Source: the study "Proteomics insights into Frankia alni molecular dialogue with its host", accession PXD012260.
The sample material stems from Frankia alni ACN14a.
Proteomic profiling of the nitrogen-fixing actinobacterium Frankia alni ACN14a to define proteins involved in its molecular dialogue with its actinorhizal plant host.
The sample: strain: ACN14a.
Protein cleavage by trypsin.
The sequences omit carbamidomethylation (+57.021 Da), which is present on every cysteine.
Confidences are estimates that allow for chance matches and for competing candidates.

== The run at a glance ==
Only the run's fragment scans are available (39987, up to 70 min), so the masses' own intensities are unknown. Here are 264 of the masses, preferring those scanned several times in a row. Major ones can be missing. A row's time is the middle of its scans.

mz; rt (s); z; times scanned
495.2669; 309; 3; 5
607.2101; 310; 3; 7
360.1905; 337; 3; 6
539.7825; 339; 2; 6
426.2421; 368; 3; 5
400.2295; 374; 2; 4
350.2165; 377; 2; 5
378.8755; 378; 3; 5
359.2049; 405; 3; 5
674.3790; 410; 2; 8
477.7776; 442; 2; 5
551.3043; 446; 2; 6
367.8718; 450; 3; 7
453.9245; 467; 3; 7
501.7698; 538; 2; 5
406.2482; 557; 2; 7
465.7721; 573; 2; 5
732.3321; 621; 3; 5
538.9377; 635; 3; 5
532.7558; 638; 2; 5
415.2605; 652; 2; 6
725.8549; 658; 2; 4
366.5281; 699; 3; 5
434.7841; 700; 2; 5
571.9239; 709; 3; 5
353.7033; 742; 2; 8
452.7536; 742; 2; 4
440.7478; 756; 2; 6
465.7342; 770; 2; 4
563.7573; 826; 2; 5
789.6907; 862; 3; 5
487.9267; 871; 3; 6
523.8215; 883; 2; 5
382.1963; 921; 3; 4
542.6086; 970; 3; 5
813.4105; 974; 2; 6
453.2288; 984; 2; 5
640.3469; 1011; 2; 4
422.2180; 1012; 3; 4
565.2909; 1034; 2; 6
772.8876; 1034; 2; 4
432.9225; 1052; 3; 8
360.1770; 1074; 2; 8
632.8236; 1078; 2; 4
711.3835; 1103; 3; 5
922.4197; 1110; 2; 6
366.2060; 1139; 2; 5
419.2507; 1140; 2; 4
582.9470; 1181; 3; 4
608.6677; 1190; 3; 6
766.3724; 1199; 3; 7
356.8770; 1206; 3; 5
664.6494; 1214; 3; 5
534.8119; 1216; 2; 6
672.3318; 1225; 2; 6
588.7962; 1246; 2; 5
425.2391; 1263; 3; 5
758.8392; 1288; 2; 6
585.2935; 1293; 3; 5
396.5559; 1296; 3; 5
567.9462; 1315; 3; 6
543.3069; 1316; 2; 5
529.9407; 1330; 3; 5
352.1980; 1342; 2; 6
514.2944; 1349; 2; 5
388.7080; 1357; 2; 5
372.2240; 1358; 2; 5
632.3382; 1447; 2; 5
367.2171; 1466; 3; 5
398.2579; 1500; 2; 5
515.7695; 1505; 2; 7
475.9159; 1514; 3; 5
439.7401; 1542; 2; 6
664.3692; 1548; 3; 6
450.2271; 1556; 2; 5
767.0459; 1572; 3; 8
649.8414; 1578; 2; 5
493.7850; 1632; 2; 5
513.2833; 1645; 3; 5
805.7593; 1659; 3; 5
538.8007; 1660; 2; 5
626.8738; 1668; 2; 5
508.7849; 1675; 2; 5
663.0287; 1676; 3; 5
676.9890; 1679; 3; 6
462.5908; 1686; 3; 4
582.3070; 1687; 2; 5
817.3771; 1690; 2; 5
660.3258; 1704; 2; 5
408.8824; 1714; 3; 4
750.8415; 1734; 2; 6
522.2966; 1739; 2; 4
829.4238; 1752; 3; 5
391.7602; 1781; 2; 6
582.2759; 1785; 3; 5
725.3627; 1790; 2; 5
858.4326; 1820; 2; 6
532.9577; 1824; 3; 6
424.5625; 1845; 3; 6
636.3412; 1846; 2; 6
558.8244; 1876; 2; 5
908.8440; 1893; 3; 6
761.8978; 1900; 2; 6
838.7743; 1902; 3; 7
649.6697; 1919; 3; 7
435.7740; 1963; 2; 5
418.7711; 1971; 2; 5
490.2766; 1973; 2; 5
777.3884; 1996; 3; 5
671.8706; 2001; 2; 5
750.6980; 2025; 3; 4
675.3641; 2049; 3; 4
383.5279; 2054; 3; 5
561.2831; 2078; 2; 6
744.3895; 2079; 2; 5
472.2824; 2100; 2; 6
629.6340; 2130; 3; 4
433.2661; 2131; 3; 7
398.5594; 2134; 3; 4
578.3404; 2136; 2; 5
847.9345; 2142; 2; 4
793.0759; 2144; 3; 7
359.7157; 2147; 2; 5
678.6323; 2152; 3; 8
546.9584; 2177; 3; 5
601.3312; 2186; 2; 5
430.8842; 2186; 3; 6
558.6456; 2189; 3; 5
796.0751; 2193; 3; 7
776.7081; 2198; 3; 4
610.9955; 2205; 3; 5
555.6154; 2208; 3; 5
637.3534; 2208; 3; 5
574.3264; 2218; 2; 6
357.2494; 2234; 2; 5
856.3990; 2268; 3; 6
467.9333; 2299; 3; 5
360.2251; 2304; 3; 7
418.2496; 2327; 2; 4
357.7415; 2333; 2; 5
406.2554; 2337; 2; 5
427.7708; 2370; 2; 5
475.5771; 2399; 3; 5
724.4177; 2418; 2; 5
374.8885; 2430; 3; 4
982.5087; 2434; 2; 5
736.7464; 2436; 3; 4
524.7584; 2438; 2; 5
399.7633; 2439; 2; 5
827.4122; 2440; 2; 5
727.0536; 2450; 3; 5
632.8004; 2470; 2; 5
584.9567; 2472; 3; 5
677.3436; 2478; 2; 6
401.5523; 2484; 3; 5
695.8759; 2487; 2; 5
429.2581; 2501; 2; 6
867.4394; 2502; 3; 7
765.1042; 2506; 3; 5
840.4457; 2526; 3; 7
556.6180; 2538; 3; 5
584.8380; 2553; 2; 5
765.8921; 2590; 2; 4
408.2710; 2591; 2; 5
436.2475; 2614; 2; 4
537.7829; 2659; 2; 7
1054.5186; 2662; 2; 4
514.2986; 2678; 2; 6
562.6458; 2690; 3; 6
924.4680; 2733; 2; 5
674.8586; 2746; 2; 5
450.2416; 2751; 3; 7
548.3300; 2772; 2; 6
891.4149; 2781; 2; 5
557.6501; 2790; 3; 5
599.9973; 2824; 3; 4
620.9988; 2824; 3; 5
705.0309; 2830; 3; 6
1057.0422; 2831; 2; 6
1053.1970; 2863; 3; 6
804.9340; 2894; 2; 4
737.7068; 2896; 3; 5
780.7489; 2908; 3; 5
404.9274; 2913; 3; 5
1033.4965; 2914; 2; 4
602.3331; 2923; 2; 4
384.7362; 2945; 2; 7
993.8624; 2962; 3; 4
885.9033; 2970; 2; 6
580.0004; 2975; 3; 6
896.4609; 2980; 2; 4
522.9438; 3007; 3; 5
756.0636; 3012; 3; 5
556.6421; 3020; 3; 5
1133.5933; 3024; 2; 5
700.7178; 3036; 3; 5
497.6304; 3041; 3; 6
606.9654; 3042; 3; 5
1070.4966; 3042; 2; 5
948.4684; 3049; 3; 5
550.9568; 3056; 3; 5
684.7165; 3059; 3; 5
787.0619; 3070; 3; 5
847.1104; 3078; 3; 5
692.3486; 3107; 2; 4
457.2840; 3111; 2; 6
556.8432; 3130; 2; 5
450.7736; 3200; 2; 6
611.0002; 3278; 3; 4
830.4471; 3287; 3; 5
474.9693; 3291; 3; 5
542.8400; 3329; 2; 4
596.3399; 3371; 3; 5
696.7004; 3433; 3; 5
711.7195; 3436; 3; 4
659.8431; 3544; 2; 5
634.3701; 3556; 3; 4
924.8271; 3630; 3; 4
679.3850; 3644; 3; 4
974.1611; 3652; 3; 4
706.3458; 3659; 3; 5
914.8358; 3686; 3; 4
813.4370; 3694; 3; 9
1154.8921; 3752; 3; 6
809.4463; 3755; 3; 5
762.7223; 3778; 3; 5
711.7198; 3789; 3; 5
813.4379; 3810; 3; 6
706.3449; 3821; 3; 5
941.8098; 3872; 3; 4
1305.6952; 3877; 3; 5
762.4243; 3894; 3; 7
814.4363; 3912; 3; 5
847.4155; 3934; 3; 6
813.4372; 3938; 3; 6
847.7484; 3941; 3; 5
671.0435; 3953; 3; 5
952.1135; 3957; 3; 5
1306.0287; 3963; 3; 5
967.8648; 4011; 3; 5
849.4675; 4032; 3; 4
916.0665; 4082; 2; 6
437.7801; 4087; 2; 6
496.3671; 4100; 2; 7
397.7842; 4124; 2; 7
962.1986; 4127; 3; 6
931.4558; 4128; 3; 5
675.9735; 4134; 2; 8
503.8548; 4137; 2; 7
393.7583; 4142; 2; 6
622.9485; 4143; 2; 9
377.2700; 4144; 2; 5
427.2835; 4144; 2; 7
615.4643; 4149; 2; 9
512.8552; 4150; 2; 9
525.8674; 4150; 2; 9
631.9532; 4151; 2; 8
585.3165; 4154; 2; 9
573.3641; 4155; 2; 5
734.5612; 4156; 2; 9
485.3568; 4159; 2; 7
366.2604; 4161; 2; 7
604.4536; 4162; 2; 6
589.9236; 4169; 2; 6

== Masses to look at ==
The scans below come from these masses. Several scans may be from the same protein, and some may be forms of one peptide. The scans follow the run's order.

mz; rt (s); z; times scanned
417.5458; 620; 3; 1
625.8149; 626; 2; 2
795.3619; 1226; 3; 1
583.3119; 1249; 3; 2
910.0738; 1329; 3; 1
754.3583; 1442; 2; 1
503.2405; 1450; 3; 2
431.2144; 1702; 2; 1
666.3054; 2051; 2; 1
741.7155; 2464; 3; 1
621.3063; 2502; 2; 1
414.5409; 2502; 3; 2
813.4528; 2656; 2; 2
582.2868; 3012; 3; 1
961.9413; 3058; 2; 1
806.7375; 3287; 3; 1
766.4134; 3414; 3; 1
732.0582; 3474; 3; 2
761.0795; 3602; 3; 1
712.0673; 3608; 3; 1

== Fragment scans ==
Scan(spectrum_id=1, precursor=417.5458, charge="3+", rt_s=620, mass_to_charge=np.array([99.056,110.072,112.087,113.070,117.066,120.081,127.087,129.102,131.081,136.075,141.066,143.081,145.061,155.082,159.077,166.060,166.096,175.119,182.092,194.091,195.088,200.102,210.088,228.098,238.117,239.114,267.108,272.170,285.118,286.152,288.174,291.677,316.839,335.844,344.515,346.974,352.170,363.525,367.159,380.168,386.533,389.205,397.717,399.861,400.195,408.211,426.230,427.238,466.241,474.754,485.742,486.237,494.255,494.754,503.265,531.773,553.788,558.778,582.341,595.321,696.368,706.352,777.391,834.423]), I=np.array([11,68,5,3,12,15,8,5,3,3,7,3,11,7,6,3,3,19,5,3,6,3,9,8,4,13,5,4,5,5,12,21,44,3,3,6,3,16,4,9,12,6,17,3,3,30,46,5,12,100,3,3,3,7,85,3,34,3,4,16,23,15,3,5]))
What each peak is: immonium R-NH3 at 112.087; a2+ at 117.066; internal GP-CO at 127.087; internal TG-CO at 131.081; internal TG-H2O at 141.066; b2+ at 145.061; internal GP at 155.082; internal TG at 159.077; y1+ at 175.119; b3-H2O+ at 228.098; y2+ at 272.170; b4-H2O+ at 285.118; y5++ at 291.677; y10+++ at 335.844; internal PGPD at 367.159; y7-NH3++ at 389.205; y7++ at 397.717; y8++ at 426.230; y9-NH3++ at 466.241; y9++ at 474.754; y10-H2O++ at 494.255; y10-NH3++ at 494.754; y10++ at 503.265; y11++ at 553.788; y5+ at 582.341; y8-NH3+ at 834.423
Candidate: GSTGPGPDRPGPR
Certainty: very strong, 99%
From: PLL-like beta propeller domain-containing protein (FRAAL2217, Q0RNM0)

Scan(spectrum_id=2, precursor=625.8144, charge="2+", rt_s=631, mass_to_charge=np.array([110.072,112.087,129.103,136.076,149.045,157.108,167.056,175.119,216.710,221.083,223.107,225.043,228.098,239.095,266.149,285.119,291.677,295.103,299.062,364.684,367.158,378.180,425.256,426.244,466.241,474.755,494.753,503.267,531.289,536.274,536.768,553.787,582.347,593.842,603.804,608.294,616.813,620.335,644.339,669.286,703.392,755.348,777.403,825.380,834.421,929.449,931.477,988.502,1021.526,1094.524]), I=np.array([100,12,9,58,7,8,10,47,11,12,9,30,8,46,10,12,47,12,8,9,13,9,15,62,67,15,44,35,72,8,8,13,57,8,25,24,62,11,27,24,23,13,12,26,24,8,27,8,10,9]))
Same neutral mass as scan 1, in a different charge state and at about the same time. Recurring here: that scan's y1+, y5+, y9++, y10++ and y11++.
What each peak is: immonium R-NH3 at 112.087; y1-H2O+ at 157.108; y1+ at 175.119; b3-H2O+ at 228.098; b4-H2O+ at 285.119; internal PGPD at 367.158; y4+ at 426.244; y9-NH3++ at 466.241; y9++ at 474.755; y10-NH3++ at 494.753; y10++ at 503.267; y11++ at 553.787; y5+ at 582.347; precursor-H2O++ at 616.813; b8+ at 669.286; y7-NH3+ at 777.403; b9+ at 825.380; y8-NH3+ at 834.421; y9-NH3+ at 931.477; y10-NH3+ at 988.502
Candidate: GSTGPGPDRPGPR
Certainty: very strong, 99%
From: PLL-like beta propeller domain-containing protein (FRAAL2217, Q0RNM0)

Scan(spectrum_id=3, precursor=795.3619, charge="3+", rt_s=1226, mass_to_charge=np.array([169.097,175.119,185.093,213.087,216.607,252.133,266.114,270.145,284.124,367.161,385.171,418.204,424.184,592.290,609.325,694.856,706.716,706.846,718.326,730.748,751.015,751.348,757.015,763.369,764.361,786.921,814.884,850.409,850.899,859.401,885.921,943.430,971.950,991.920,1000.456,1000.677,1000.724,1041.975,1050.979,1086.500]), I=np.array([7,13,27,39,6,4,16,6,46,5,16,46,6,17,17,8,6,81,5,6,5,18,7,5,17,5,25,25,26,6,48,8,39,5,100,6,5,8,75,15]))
What each peak is: internal PA at 169.097; y1+ at 175.119; a2+ at 185.093; b2+ at 213.087; internal PAT-H2O at 252.133; b3-H2O+ at 266.114; internal PAT at 270.145; b3+ at 284.124; b4-H2O+ at 367.161; b4+ at 385.171; y4+ at 418.204; b5-H2O+ at 424.184; y12++ at 592.290; y15++ at 706.846; y25+++ at 757.015; y16++ at 764.361; y17++ at 814.884; y18++ at 850.409; y19++ at 885.921; y20++ at 943.430; y21++ at 971.950; y22++ at 1000.456; y23-H2O++ at 1041.975; y23++ at 1050.979; y24++ at 1086.500
Candidate: DPATGGDAATDGATPARPTGADGGER
Certainty: very strong, 99%
From: PLL-like beta propeller domain-containing protein (FRAAL2217, Q0RNM0)

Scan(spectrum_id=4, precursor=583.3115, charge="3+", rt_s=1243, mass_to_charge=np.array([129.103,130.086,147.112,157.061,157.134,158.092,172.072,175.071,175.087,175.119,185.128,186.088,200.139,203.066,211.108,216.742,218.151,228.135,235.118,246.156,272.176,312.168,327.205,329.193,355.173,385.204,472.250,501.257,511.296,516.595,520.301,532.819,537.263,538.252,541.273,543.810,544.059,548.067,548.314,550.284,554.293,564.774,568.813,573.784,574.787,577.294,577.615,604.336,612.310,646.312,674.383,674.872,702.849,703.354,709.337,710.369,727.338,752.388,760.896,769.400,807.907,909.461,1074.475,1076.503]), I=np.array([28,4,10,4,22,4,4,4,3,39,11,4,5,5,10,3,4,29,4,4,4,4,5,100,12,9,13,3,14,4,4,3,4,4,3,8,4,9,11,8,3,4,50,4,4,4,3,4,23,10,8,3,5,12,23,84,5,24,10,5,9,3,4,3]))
What each peak is: y1-NH3+ at 158.092; y1+ at 175.119; a2+ at 200.139; b2-NH3+ at 211.108; b2+ at 228.135; y3-NH3+ at 312.168; b3+ at 327.205; y3+ at 329.193; b9++ at 511.296; y5+ at 541.273; b10++ at 568.813; b11++ at 604.336; y6+ at 612.310; y12-NH3++ at 646.312; y13-NH3++ at 702.849; b13++ at 710.369; y7+ at 727.338; y14-NH3++ at 752.388; y14++ at 760.896
Candidate: VQVLGRPRDDAPDGPR
Certainty: very strong, 99%
From: PLL-like beta propeller domain-containing protein (FRAAL2217, Q0RNM0)

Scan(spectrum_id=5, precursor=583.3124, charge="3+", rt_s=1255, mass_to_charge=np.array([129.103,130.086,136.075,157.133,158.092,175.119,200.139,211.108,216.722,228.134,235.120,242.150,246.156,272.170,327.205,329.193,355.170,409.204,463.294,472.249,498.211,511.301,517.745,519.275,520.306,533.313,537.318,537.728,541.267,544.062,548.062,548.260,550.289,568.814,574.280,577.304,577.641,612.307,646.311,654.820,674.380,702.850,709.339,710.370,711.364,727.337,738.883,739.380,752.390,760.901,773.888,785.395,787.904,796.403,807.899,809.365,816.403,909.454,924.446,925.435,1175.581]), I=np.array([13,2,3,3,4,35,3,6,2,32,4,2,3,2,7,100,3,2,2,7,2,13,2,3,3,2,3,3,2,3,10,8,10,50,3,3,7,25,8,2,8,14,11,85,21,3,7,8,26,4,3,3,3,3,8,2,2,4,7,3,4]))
Same precursor as scan 4 and at about the same time. Recurring here: that scan's b10++, b13++, y1+, y3+, y5+, y6+, y7+ and y14++.
What each peak is: y1-NH3+ at 158.092; y1+ at 175.119; a2+ at 200.139; b2-NH3+ at 211.108; b2+ at 228.134; y2+ at 272.170; b3+ at 327.205; y3+ at 329.193; y7-H2O++ at 355.170; b9++ at 511.301; y5+ at 541.267; y10++ at 548.260; y15+++ at 550.289; b10++ at 568.814; precursor-H2O+++ at 577.304; precursor-NH3+++ at 577.641; y6+ at 612.307; y12-NH3++ at 646.311; y12++ at 654.820; y13-NH3++ at 702.850; y7-H2O+ at 709.339; b13++ at 710.370; y13++ at 711.364; y7+ at 727.337; b14++ at 738.883; b14++ M+1 at 739.380; y14-NH3++ at 752.390; y14++ at 760.901; y15-NH3++ at 816.403
Candidate: VQVLGRPRDDAPDGPR
Certainty: very strong, 99%
From: PLL-like beta propeller domain-containing protein (FRAAL2217, Q0RNM0)

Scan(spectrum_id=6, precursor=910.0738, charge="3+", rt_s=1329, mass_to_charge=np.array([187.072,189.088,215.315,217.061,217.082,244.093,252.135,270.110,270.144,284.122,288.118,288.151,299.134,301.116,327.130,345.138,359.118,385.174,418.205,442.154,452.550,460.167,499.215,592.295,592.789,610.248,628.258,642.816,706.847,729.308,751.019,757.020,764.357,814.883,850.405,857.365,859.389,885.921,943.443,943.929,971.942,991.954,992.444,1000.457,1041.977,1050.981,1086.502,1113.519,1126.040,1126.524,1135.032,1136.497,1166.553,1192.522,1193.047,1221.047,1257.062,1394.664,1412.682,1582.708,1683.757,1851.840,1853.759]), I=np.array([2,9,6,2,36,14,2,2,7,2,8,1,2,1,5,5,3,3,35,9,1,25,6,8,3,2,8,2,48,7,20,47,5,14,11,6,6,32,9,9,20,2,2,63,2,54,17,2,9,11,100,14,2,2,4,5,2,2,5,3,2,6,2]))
Compared with scan 3, this peptide measures about 344.14 Da heavier. Shared peaks include that scan's y17++, y18++, y19++, y20++, y21++, y22++, y23++ and y24++. Moved by the same mass: that scan's b3+ to 628.258 (b7+ here), b4+ to 729.308 (b8+ here).
What each peak is: internal DA at 187.072; a2+ at 189.088; b2+ at 217.082; internal DAG at 244.093; internal PAT-H2O at 252.135; b3-H2O+ at 270.110; internal PAT at 270.144; internal DPA at 284.122; b3+ at 288.118; internal GGDA at 301.116; b4-H2O+ at 327.130; b4+ at 345.138; internal DAGD at 359.118; internal DPAT at 385.174; y4+ at 418.205; b5-H2O+ at 442.154; b5+ at 460.167; internal PATGGD at 499.215; y12++ at 592.295; b7-H2O+ at 610.248; b7+ at 628.258; y13++ at 642.816; y15++ at 706.847; b8+ at 729.308; y16++ at 764.357; y17++ at 814.883; y18++ at 850.405; y9+ at 859.389; y19++ at 885.921; y20++ at 943.443; y21++ at 971.942; y22-NH3++ at 991.954; y22++ at 1000.457; y23-H2O++ at 1041.977; y23++ at 1050.981; y24++ at 1086.502; y25-NH3++ at 1126.524; y25++ at 1135.032; y12-NH3+ at 1166.553; y26++ at 1192.522; y27++ at 1221.047; y15-H2O+ at 1394.664; y15+ at 1412.682
Candidate: TDAGDPATGGDAATDGATPARPTGADGGER
Certainty: very strong, 99%
From: PLL-like beta propeller domain-containing protein (FRAAL2217, Q0RNM0)

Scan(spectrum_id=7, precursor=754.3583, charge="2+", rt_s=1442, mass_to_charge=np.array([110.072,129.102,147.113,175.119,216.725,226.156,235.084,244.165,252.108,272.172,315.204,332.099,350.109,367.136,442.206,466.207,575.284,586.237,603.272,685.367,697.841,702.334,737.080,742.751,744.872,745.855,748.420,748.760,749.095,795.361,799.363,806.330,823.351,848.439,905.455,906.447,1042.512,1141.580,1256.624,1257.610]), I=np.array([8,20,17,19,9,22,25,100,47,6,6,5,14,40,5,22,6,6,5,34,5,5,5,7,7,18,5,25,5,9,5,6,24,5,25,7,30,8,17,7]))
What each peak is: immonium H at 110.072; y1-H2O+ at 129.102; y1+ at 147.113; y2-H2O+ at 226.156; b2-NH3+ at 235.084; y2+ at 244.165; b2+ at 252.108; y3+ at 315.204; b3-NH3+ at 350.109; b3+ at 367.136; b4+ at 466.207; b5-NH3+ at 586.237; b5+ at 603.272; y6+ at 685.367; precursor-NH3++ at 745.855; a7+ at 795.361; b7-NH3+ at 806.330; b7+ at 823.351; y7+ at 848.439; y8+ at 905.455; y9+ at 1042.512; y10+ at 1141.580; y11+ at 1256.624
Candidate: NHDVHGYPWSAPK
Certainty: very strong, 99%
From: PLL-like beta propeller domain-containing protein (FRAAL2217, Q0RNM0)

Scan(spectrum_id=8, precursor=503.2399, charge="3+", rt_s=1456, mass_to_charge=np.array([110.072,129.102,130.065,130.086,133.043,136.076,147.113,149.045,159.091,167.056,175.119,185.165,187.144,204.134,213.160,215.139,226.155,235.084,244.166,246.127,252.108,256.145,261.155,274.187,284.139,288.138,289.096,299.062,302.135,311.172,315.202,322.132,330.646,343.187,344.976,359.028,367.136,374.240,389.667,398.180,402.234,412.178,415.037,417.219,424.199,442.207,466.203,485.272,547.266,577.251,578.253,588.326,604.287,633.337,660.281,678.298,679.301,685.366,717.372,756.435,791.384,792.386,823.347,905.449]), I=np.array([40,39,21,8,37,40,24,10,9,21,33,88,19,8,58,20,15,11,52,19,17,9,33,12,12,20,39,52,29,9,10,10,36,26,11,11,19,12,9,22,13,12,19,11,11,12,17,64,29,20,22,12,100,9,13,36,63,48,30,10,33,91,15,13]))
The same neutral mass as scan 7, in a different charge state and at about the same time. The peaks in common include scan 7's b3+, b4+, b7+, y1+, y2+, y3+, y6+ and y8+.
What each peak is: immonium H at 110.072; y1-H2O+ at 129.102; y1-NH3+ at 130.086; immonium Y at 136.076; y1+ at 147.113; immonium W at 159.091; y2-H2O+ at 226.155; b2-NH3+ at 235.084; y2+ at 244.166; b2+ at 252.108; b5++ at 302.135; y3+ at 315.202; b6-NH3++ at 322.132; b6++ at 330.646; y6++ at 343.187; b3+ at 367.136; y4+ at 402.234; b7++ at 412.178; internal PWSA at 442.207; b4+ at 466.203; b6+ at 660.281; y6+ at 685.366; b7+ at 823.347; y8+ at 905.449
Candidate: NHDVHGYPWSAPK
Certainty: very strong, 99%
From: PLL-like beta propeller domain-containing protein (FRAAL2217, Q0RNM0)
Looks chimeric with: LVITCGNAR, 2+, precursor 502.27. Ions: y1+ at 175.119; b2+ at 213.160; y4+ at 417.219; y5+ at 577.251; y6+ at 678.298; y7+ at 791.384

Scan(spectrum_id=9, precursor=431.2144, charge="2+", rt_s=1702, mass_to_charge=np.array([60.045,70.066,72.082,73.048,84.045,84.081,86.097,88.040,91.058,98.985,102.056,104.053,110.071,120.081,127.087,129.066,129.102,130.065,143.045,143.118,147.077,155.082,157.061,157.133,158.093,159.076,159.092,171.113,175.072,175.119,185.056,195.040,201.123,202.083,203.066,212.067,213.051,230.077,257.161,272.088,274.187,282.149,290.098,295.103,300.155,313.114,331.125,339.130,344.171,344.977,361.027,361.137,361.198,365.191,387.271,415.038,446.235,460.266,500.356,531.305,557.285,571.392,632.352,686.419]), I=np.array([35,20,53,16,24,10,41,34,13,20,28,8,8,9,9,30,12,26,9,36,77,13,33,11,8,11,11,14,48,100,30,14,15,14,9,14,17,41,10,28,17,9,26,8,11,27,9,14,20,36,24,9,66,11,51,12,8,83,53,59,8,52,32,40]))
What each peak is: immonium V at 72.082; a1+ at 88.040; y1-NH3+ at 158.093; immonium W at 159.092; y1+ at 175.119; a2+ at 202.083; b2-H2O+ at 212.067; b2-NH3+ at 213.051; b2+ at 230.077; b3-H2O+ at 313.114; b3+ at 331.125; y2-NH3+ at 344.171; y2+ at 361.198; y6-NH3++ at 365.191; y3+ at 460.266; y4+ at 531.305; y5+ at 632.352
Candidate: DNTAVWR
Certainty: very strong, 99%
From: PLL-like beta propeller domain-containing protein (FRAAL2217, Q0RNM0)
Looks chimeric with: SSDALIVR, 2+, precursor 430.75. Ions: b2+ at 175.072; y2+ at 274.187; b3+ at 290.098; b4+ at 361.137; y3+ at 387.271; y4+ at 500.356; y5+ at 571.392; y6+ at 686.419

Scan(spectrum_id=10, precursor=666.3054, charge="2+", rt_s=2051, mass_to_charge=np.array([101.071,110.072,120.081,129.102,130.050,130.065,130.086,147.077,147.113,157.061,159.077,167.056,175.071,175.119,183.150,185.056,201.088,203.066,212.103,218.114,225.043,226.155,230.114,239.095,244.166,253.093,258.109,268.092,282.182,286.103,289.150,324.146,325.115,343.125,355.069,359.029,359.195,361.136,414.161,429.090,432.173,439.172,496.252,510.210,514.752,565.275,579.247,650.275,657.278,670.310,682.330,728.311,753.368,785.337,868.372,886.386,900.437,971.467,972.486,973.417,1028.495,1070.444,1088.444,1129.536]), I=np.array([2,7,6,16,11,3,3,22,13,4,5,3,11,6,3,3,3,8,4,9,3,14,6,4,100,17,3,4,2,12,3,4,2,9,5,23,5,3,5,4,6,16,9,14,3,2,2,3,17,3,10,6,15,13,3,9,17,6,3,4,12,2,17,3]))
What each peak is: immonium H at 110.072; immonium F at 120.081; y1-H2O+ at 129.102; y1-NH3+ at 130.086; y1+ at 147.113; internal TG at 159.077; a2+ at 175.071; b2-H2O+ at 185.056; b2+ at 203.066; internal TGA-H2O at 212.103; y2-H2O+ at 226.155; internal TGA at 230.114; y2+ at 244.166; internal HD at 253.093; b3-H2O+ at 286.103; internal WH at 324.146; b4-H2O+ at 343.125; y3+ at 359.195; b4+ at 361.136; b5-H2O+ at 414.161; b5+ at 432.173; internal WHD at 439.172; y4+ at 496.252; internal AWHD at 510.210; y9++ at 514.752; y10++ at 565.275; b6+ at 579.247; b7+ at 650.275; y5+ at 682.330; y6+ at 753.368; y7+ at 900.437; y8+ at 971.467; b9+ at 973.417; y9+ at 1028.495; b10+ at 1088.444; y10+ at 1129.536
Candidate: DSTGAFAWHDPK
Certainty: very strong, 99%
From: PLL-like beta propeller domain-containing protein (FRAAL2217, Q0RNM0)

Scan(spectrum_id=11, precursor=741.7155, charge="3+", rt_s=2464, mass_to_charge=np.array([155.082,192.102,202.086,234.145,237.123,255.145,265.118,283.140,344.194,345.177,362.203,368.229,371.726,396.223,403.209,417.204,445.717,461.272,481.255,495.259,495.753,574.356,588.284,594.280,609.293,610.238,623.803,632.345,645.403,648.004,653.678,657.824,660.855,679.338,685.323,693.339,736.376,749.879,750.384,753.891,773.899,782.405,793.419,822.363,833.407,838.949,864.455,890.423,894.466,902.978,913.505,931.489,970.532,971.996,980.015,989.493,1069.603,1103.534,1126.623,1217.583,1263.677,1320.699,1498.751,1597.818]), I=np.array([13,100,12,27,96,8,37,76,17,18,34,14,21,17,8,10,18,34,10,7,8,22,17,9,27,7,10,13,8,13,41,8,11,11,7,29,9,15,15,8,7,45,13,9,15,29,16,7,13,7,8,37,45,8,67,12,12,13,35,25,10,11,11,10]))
What each peak is: internal PG at 155.082; y2+ at 234.145; a2+ at 237.123; b2+ at 265.118; internal PGQ at 283.140; y3-H2O+ at 344.194; y3-NH3+ at 345.177; y3+ at 362.203; y7++ at 371.726; internal PGQI at 396.223; y4+ at 461.272; y5+ at 574.356; y13++ at 632.345; y20+++ at 653.678; y14++ at 660.855; y15++ at 753.891; y16-NH3++ at 773.899; y16++ at 782.405; y17++ at 838.949; y18-NH3++ at 894.466; y18++ at 902.978; y9+ at 913.505; y10+ at 970.532; y20++ at 980.015; y11+ at 1069.603; y12+ at 1126.623; y13+ at 1263.677; y14+ at 1320.699
Candidate: YTPGQIGWGHGVGGNPALVQSK
Certainty: very strong, 99%
From: PLL-like beta propeller domain-containing protein (FRAAL2217, Q0RNM0)

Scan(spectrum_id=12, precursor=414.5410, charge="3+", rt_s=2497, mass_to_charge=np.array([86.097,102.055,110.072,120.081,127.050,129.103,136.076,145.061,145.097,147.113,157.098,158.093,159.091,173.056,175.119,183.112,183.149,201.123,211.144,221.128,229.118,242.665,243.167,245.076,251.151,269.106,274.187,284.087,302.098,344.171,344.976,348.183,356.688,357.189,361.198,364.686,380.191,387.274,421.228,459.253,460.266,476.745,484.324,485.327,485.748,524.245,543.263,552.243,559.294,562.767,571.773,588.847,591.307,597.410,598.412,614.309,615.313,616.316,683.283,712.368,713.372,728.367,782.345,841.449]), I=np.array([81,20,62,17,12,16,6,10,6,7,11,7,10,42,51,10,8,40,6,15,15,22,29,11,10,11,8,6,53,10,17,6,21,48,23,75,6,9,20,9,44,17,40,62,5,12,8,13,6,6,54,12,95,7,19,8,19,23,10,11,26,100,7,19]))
What each peak is: immonium L/I at 86.097; immonium E at 102.055; immonium H at 110.072; a2+ at 129.103; internal GD-CO at 145.061; b2+ at 157.098; y1-NH3+ at 158.093; immonium W at 159.091; internal GD at 173.056; y1+ at 175.119; internal DE at 245.076; internal LH at 251.151; internal HM at 269.106; internal GDE-H2O at 284.087; internal GDE at 302.098; y2-NH3+ at 344.171; y2+ at 361.198; y5++ at 364.686; internal ELH at 380.191; y6++ at 421.228; y3+ at 460.266; y7-H2O++ at 476.745; y7++ at 485.748; y8++ at 543.263; y9-H2O++ at 562.767; y9++ at 571.773; y4+ at 591.307; y5+ at 728.367; b7+ at 782.345; y6+ at 841.449
Candidate: VGDELHMVWR
Certainty: very strong, 99%
From: PLL-like beta propeller domain-containing protein (FRAAL2217, Q0RNM0)

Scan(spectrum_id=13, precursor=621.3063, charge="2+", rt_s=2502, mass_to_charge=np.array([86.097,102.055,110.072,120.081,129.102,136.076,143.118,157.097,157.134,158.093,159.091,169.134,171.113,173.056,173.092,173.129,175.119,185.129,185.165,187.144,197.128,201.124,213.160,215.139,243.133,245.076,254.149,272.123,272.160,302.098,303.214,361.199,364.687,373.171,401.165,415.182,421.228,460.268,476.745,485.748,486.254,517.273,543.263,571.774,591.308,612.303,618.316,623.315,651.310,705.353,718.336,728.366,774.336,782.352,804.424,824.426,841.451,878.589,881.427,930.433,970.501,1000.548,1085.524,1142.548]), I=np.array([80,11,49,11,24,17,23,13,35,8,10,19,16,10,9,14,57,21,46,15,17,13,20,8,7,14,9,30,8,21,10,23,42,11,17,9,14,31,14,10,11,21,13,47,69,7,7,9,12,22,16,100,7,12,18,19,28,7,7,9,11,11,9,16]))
Same neutral mass as scan 12, in a different charge state and at about the same time. Shared peaks include that scan's y4+, y5+, y5++, y6+, y6++, y7++, y8++ and y9++.
What each peak is: immonium L/I at 86.097; immonium E at 102.055; immonium H at 110.072; a2+ at 129.102; b2+ at 157.097; y1-NH3+ at 158.093; immonium W at 159.091; internal GD at 173.056; y1+ at 175.119; internal EL-CO at 215.139; internal EL at 243.133; internal DE at 245.076; b3+ at 272.123; internal GDE at 302.098; y2+ at 361.199; y5++ at 364.687; a4+ at 373.171; b4+ at 401.165; internal GDEL at 415.182; y6++ at 421.228; y3+ at 460.268; y7-H2O++ at 476.745; y7++ at 485.748; y7++ M+1 at 486.254; y8++ at 543.263; y9++ at 571.774; y4+ at 591.308; precursor-H2O++ at 612.303; a6+ at 623.315; b6+ at 651.310; y5+ at 728.366; b7+ at 782.352; y6-NH3+ at 824.426; y6+ at 841.451; b8+ at 881.427; y7+ at 970.501; y8+ at 1085.524; y9+ at 1142.548
Candidate: VGDELHMVWR
Certainty: very strong, 99%
From: PLL-like beta propeller domain-containing protein (FRAAL2217, Q0RNM0)

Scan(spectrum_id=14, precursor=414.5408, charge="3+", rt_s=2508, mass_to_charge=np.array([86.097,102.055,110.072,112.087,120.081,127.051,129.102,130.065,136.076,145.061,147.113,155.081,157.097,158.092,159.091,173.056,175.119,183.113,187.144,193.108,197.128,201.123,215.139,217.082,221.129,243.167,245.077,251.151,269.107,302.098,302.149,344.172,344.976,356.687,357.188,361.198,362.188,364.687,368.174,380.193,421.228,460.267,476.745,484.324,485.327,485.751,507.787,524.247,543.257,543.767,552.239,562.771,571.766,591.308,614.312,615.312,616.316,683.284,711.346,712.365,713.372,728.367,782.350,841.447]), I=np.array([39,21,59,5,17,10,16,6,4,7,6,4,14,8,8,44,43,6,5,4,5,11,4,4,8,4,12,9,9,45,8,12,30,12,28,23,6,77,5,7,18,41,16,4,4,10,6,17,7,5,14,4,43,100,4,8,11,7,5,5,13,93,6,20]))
Same precursor as scan 12 and at about the same time. Recurring here: that scan's y2+, y3+, y4+, y5+, y5++, y6+, y6++ and y7++.
What each peak is: immonium L/I at 86.097; immonium E at 102.055; immonium H at 110.072; immonium R-NH3 at 112.087; a2+ at 129.102; internal GD-CO at 145.061; b2+ at 157.097; y1-NH3+ at 158.092; immonium W at 159.091; internal GD at 173.056; y1+ at 175.119; internal DE-CO at 217.082; internal DE at 245.077; internal LH at 251.151; internal HM at 269.107; internal GDE at 302.098; y2-NH3+ at 344.172; y2+ at 361.198; y5++ at 364.687; internal HMV at 368.174; internal ELH at 380.193; y6++ at 421.228; y3+ at 460.267; y7-H2O++ at 476.745; y7++ at 485.751; y9-H2O++ at 562.771; y4+ at 591.308; y5-NH3+ at 711.346; y5+ at 728.367; b7+ at 782.350; y6+ at 841.447
Candidate: VGDELHMVWR
Certainty: very strong, 99%
From: PLL-like beta propeller domain-containing protein (FRAAL2217, Q0RNM0)

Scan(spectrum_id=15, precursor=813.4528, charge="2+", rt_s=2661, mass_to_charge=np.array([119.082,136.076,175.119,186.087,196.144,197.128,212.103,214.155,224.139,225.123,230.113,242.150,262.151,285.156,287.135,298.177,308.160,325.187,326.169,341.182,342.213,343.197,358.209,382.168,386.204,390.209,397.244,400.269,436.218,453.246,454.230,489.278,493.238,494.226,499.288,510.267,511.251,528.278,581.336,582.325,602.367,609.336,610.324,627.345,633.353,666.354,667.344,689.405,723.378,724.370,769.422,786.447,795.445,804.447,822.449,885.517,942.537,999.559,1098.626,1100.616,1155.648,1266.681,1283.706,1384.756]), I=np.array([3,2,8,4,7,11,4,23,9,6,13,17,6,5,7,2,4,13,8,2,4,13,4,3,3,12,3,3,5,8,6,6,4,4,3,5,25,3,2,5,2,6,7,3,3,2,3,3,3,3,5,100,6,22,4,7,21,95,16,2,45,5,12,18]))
What each peak is: y1+ at 175.119; internal QG at 186.087; internal VP at 197.128; internal TQ-H2O at 212.103; a2+ at 214.155; b2-H2O+ at 224.139; b2-NH3+ at 225.123; internal TQ at 230.113; b2+ at 242.150; y2+ at 262.151; internal QGV at 285.156; internal TQG at 287.135; internal PSL at 298.177; b3-H2O+ at 325.187; b3-NH3+ at 326.169; internal GVPS at 341.182; b3+ at 343.197; internal TQGV at 386.204; y3+ at 390.209; internal VPSL at 397.244; b4-H2O+ at 453.246; b4-NH3+ at 454.230; y4+ at 489.278; b5-H2O+ at 510.267; b5-NH3+ at 511.251; b5+ at 528.278; y5+ at 602.367; b6-H2O+ at 609.336; b6-NH3+ at 610.324; b6+ at 627.345; y13-H2O++ at 633.353; b7-H2O+ at 666.354; b7-NH3+ at 667.344; b8-H2O+ at 723.378; y7-NH3+ at 769.422; y7+ at 786.447; precursor-H2O++ at 804.447; b9-H2O+ at 822.449; y8+ at 885.517; y9+ at 942.537; y10+ at 999.559; y11+ at 1098.626; y12+ at 1155.648; y13-NH3+ at 1266.681; y13+ at 1283.706; y14+ at 1384.756
Candidate: QLTQGVGGVPSLVQSR
Certainty: very strong, 99%
From: PLL-like beta propeller domain-containing protein (FRAAL2217, Q0RNM0)

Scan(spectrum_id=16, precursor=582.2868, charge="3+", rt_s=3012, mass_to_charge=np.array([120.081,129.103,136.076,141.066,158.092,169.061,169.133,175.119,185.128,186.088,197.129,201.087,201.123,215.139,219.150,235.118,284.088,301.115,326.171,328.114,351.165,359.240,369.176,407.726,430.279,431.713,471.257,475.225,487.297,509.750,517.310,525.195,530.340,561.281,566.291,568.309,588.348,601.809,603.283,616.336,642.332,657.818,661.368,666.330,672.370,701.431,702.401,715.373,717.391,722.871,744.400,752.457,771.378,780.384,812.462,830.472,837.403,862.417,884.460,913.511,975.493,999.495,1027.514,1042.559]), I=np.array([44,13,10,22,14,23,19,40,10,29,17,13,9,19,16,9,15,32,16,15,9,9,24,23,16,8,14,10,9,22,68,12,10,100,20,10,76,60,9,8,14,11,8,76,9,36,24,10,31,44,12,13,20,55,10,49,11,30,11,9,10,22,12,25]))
What each peak is: a2+ at 158.092; b2-NH3+ at 169.061; y1+ at 175.119; b2+ at 186.088; b3-NH3+ at 284.088; b3+ at 301.115; y8++ at 509.750; y5+ at 561.281; y9++ at 566.291; y10++ at 601.809; y11-NH3++ at 657.818; y11++ at 666.330; y12++ at 722.871; y13-H2O++ at 771.378; y13++ at 780.384; y14++ at 837.403
Candidate: ANDLEALWRDPAMSR
Certainty: very strong, 99%
From: PLL-like beta propeller domain-containing protein (FRAAL2217, Q0RNM0)
Looks chimeric with: VFKGGVEPVEIASALAR, 3+, precursor 581.66. Ions: y3+ at 359.240; y4+ at 430.279; y5+ at 517.310; b6+ at 588.348; y7+ at 701.431; b7+ at 717.391; y8+ at 830.472; b9+ at 913.511; b10+ at 1042.559

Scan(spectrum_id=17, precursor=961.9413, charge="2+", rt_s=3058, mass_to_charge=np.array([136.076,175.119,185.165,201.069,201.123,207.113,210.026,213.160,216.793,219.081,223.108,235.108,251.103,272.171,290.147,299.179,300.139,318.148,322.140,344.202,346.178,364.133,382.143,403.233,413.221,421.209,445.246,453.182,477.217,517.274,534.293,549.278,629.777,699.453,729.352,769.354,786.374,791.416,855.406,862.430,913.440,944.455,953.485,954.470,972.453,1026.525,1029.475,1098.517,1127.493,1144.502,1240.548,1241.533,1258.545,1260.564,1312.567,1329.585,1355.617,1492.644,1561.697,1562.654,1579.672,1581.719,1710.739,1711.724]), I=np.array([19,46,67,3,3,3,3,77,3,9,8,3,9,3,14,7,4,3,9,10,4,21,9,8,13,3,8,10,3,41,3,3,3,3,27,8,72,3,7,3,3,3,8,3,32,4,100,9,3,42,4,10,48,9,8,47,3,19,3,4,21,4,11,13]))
What each peak is: immonium Y at 136.076; y1+ at 175.119; a2+ at 185.165; internal MS-H2O at 201.069; internal YA-CO at 207.113; b2+ at 213.160; internal MS at 219.081; internal SY-CO at 223.108; internal YA at 235.108; internal SY at 251.103; y2+ at 290.147; internal VMS-H2O at 300.139; internal VMS at 318.148; internal SYA at 322.140; b3+ at 344.202; internal MSY-H2O at 364.133; internal MSY at 382.143; y3+ at 403.233; b4-H2O+ at 413.221; internal MSYA at 453.182; y4+ at 517.274; y11++ at 629.777; y6+ at 729.352; y7-NH3+ at 769.354; y7+ at 786.374; y8+ at 972.453; y9+ at 1029.475; y10+ at 1144.502; y11+ at 1258.545; y12-NH3+ at 1312.567; y12+ at 1329.585; y13+ at 1492.644; y14-NH3+ at 1562.654; y14+ at 1579.672
Candidate: IVMSYANDGWGPDNIDR
Certainty: very strong, 99%
From: PLL-like beta propeller domain-containing protein (FRAAL2217, Q0RNM0)

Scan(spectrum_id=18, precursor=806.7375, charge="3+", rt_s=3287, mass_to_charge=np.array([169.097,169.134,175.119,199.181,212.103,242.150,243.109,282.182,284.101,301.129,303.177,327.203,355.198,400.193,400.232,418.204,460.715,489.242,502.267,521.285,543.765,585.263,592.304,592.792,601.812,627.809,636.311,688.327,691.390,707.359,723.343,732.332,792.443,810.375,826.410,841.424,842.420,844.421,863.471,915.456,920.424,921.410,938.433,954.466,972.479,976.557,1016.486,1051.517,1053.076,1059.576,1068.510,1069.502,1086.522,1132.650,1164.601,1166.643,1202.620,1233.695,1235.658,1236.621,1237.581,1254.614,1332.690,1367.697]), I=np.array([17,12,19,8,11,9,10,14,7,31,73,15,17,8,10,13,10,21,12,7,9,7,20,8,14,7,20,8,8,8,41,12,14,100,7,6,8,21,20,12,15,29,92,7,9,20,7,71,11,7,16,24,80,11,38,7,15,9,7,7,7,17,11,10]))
What each peak is: internal PA at 169.097; y1+ at 175.119; internal NP at 212.103; internal IQ at 242.150; internal AGN at 243.109; internal PAL at 282.182; y3+ at 303.177; a4+ at 327.203; b4+ at 355.198; y4-H2O+ at 400.193; y4+ at 418.204; y9-H2O++ at 460.715; y5+ at 489.242; b5+ at 502.267; y6+ at 636.311; b7+ at 688.327; y7+ at 723.343; y8+ at 810.375; b9-H2O+ at 826.410; b9+ at 844.421; b10+ at 915.456; y9-H2O+ at 920.424; y9-NH3+ at 921.410; y9+ at 938.433; b11-H2O+ at 954.466; b11+ at 972.479; y10+ at 1051.517; b12-H2O+ at 1068.510; b12-NH3+ at 1069.502; b12+ at 1086.522; y11+ at 1164.601; b14-NH3+ at 1237.581; b14+ at 1254.614; y13+ at 1332.690; b15+ at 1367.697
Candidate: TGPVFGEGVAGNPALIQSSFADGAR
Certainty: very strong, 99%
From: PLL-like beta propeller domain-containing protein (FRAAL2217, Q0RNM0)

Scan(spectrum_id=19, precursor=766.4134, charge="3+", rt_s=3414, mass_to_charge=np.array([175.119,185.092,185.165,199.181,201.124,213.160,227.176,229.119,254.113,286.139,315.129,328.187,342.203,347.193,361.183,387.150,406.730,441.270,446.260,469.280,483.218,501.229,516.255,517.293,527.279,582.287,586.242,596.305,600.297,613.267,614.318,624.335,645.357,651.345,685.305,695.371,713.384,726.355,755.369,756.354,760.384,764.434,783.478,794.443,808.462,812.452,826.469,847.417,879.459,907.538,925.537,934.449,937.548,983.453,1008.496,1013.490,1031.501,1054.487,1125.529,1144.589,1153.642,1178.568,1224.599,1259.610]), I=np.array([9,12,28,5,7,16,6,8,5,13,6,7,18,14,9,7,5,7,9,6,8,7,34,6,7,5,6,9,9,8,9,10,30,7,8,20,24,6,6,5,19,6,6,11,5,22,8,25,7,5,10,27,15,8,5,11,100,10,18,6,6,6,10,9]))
What each peak is: a2+ at 185.165; b2+ at 213.160; internal VDA at 286.139; internal DAGA at 315.129; b3+ at 328.187; internal LLD at 342.203; y3+ at 347.193; internal VLLD at 441.270; y4+ at 446.260; b6+ at 527.279; b7-H2O+ at 596.305; b7+ at 614.318; y7+ at 645.357; b8-H2O+ at 695.371; b8+ at 713.384; b9-H2O+ at 794.443; b9+ at 812.452; b10+ at 925.537; y11-NH3+ at 1013.490; b12+ at 1153.642
Candidate: LVDAGASVVLLDLPSSNGAAVAEK via the M+1 peak
Certainty: strong, 90%
From: Oxidoreductase (FRAAL4779, Q0RGG7)

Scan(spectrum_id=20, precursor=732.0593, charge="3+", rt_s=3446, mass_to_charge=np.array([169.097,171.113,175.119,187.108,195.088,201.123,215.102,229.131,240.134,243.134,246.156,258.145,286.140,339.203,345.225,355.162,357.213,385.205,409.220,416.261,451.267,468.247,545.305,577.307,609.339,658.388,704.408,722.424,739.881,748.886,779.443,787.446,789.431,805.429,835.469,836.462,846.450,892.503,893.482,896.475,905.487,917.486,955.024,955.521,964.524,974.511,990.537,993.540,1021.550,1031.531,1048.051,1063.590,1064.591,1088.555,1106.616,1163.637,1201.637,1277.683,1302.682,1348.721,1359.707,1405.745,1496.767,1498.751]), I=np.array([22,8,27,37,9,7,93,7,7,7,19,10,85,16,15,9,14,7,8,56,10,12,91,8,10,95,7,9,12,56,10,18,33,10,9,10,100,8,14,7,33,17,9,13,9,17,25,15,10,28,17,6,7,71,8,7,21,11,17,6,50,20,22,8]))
What each peak is: internal AV at 171.113; y1+ at 175.119; a2+ at 187.108; internal HG at 195.088; internal SL at 201.123; b2+ at 215.102; y2-NH3+ at 229.131; internal LE at 243.134; y2+ at 246.156; a3+ at 258.145; b3+ at 286.140; y3+ at 345.225; a4+ at 357.213; b4+ at 385.205; internal IHGT at 409.220; y4+ at 416.261; internal SLIH at 451.267; y5+ at 545.305; y6+ at 658.388; y16-H2O++ at 739.881; y16++ at 748.886; y7+ at 789.431; y17++ at 805.429; b8+ at 835.469; y8+ at 846.450; y19-H2O++ at 896.475; y19++ at 905.487; y9+ at 917.486; y20++ at 955.024; y20++ M+1 at 955.521; y10+ at 974.511; y21++ at 990.537; b10+ at 993.540; y11+ at 1031.531; y22++ at 1048.051; y12+ at 1088.555; b11+ at 1106.616; b12+ at 1163.637; y13+ at 1201.637; b14+ at 1277.683; y14+ at 1302.682; b15+ at 1348.721; y15+ at 1359.707; b16+ at 1405.745; y16+ at 1496.767
Candidate: VDAVSLIHGTLGGGAGMLEAVAR
Certainty: very strong, 99%
From: PLL-like beta propeller domain-containing protein (FRAAL2217, Q0RNM0)

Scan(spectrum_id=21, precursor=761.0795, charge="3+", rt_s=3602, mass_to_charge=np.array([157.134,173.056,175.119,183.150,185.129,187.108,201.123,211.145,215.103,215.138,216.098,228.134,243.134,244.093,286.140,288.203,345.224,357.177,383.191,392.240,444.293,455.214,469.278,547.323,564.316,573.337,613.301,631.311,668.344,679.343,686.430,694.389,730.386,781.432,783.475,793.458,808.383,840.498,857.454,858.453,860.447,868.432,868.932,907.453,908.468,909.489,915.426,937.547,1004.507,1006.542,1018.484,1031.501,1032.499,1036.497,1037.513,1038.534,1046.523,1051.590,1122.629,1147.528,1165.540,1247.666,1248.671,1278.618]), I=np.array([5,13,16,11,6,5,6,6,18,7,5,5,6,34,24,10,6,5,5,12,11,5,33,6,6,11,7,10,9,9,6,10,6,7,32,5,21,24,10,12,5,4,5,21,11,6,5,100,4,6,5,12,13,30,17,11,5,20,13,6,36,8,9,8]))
What each peak is: internal AL-CO at 157.134; y1+ at 175.119; internal PL-CO at 183.150; internal AL at 185.129; a2+ at 187.108; internal PL at 211.145; b2+ at 215.103; internal LT at 215.138; internal QS at 216.098; internal VQ at 228.134; internal LE at 243.134; b3+ at 286.140; y3+ at 345.224; y7++ at 392.240; y4+ at 444.293; y9++ at 469.278; y5+ at 573.337; b6-H2O+ at 613.301; b6+ at 631.311; b7+ at 730.386; y7+ at 783.475; y8+ at 840.498; y9+ at 937.547; b10+ at 1046.523; y10+ at 1051.590; y11+ at 1122.629
Candidate: VDALTMVQSTLANPGPLEVAVR
Certainty: very strong, 99%
From: PLL-like beta propeller domain-containing protein (FRAAL2217, Q0RNM0)

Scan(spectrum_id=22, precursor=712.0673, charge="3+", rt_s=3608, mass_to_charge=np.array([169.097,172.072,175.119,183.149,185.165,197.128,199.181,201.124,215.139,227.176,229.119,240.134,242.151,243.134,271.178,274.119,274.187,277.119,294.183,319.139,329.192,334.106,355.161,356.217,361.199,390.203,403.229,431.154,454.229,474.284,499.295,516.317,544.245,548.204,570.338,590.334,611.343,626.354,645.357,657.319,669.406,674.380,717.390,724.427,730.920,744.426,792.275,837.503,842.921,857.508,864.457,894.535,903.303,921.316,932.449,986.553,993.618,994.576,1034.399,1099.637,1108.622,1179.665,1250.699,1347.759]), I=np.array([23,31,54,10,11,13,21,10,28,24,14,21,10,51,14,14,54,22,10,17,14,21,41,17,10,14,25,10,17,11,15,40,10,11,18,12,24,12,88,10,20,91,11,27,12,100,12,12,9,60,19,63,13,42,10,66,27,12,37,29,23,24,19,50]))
What each peak is: b2+ at 172.072; y1+ at 175.119; internal PAA at 240.134; b3+ at 319.139; internal PAAD at 355.161; internal ELL at 356.217; y2+ at 361.199; internal FEL at 390.203; b4-NH3+ at 431.154; internal PAADV at 454.229; y3+ at 474.284; b5-NH3+ at 544.245; y10++ at 590.334; y4+ at 611.343; b6-NH3+ at 657.319; y12++ at 674.380; y5+ at 724.427; y13++ at 730.920; y6+ at 837.503; y7+ at 894.535; y9+ at 1108.622; y10+ at 1179.665; y11+ at 1250.699; y12+ at 1347.759
Candidate: GNFELLIPAADVGILHLWR
Certainty: very strong, 99%
From: PLL-like beta propeller domain-containing protein (FRAAL2217, Q0RNM0)
Looks chimeric with: ADM[+15.9949]VDDEEILELVELEVR, 3+, precursor 711.68. Ions: y2+ at 274.187; b3+ at 334.106; y3+ at 403.229; y4+ at 516.317; b5+ at 548.204; y5+ at 645.357; y6+ at 744.426; b7+ at 792.275; y7+ at 857.508; b8+ at 921.316; y8+ at 986.553; b9+ at 1034.399; y9+ at 1099.637

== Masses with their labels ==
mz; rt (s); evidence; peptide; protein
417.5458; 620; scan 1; GSTGPGPDRPGPR; PLL-like beta propeller domain-containing protein (Q0RNM0)
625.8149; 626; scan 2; GSTGPGPDRPGPR; PLL-like beta propeller domain-containing protein (Q0RNM0)
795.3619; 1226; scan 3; DPATGGDAATDGATPARPTGADGGER; PLL-like beta propeller domain-containing protein (Q0RNM0)
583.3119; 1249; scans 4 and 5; VQVLGRPRDDAPDGPR; PLL-like beta propeller domain-containing protein (Q0RNM0)
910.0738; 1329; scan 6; TDAGDPATGGDAATDGATPARPTGADGGER; PLL-like beta propeller domain-containing protein (Q0RNM0)
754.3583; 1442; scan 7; NHDVHGYPWSAPK; PLL-like beta propeller domain-containing protein (Q0RNM0)
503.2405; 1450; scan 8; NHDVHGYPWSAPK; PLL-like beta propeller domain-containing protein (Q0RNM0)
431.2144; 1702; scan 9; DNTAVWR; PLL-like beta propeller domain-containing protein (Q0RNM0)
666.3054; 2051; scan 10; DSTGAFAWHDPK; PLL-like beta propeller domain-containing protein (Q0RNM0)
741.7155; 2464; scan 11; YTPGQIGWGHGVGGNPALVQSK; PLL-like beta propeller domain-containing protein (Q0RNM0)
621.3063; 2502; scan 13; VGDELHMVWR; PLL-like beta propeller domain-containing protein (Q0RNM0)
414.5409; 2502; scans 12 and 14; VGDELHMVWR; PLL-like beta propeller domain-containing protein (Q0RNM0)
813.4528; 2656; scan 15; QLTQGVGGVPSLVQSR; PLL-like beta propeller domain-containing protein (Q0RNM0)
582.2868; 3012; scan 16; ANDLEALWRDPAMSR; PLL-like beta propeller domain-containing protein (Q0RNM0)
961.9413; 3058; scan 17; IVMSYANDGWGPDNIDR; PLL-like beta propeller domain-containing protein (Q0RNM0)
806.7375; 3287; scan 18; TGPVFGEGVAGNPALIQSSFADGAR; PLL-like beta propeller domain-containing protein (Q0RNM0)
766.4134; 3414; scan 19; LVDAGASVVLLDLPSSNGAAVAEK via the M+1 peak; Oxidoreductase (Q0RGG7)
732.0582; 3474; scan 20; VDAVSLIHGTLGGGAGMLEAVAR; PLL-like beta propeller domain-containing protein (Q0RNM0)
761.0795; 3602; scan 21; VDALTMVQSTLANPGPLEVAVR; PLL-like beta propeller domain-containing protein (Q0RNM0)
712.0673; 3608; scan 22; GNFELLIPAADVGILHLWR; PLL-like beta propeller domain-containing protein (Q0RNM0)

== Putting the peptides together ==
- Scans 1, 2, 3, 4, 5, 6, 7, 8, 9, 10, 11, 12, 13, 14, 15, 16, 17, 18, 20, 21 and 22: 16 peptides of PLL-like beta propeller domain-containing protein (FRAAL2217, Q0RNM0). These scans cover residues 31-60, 68-83, 158-170, 284-298, 347-363, 422-443, 489-510, 521-548, 553-584, 593-615, 626-657 and 717-726 of its 741 residues.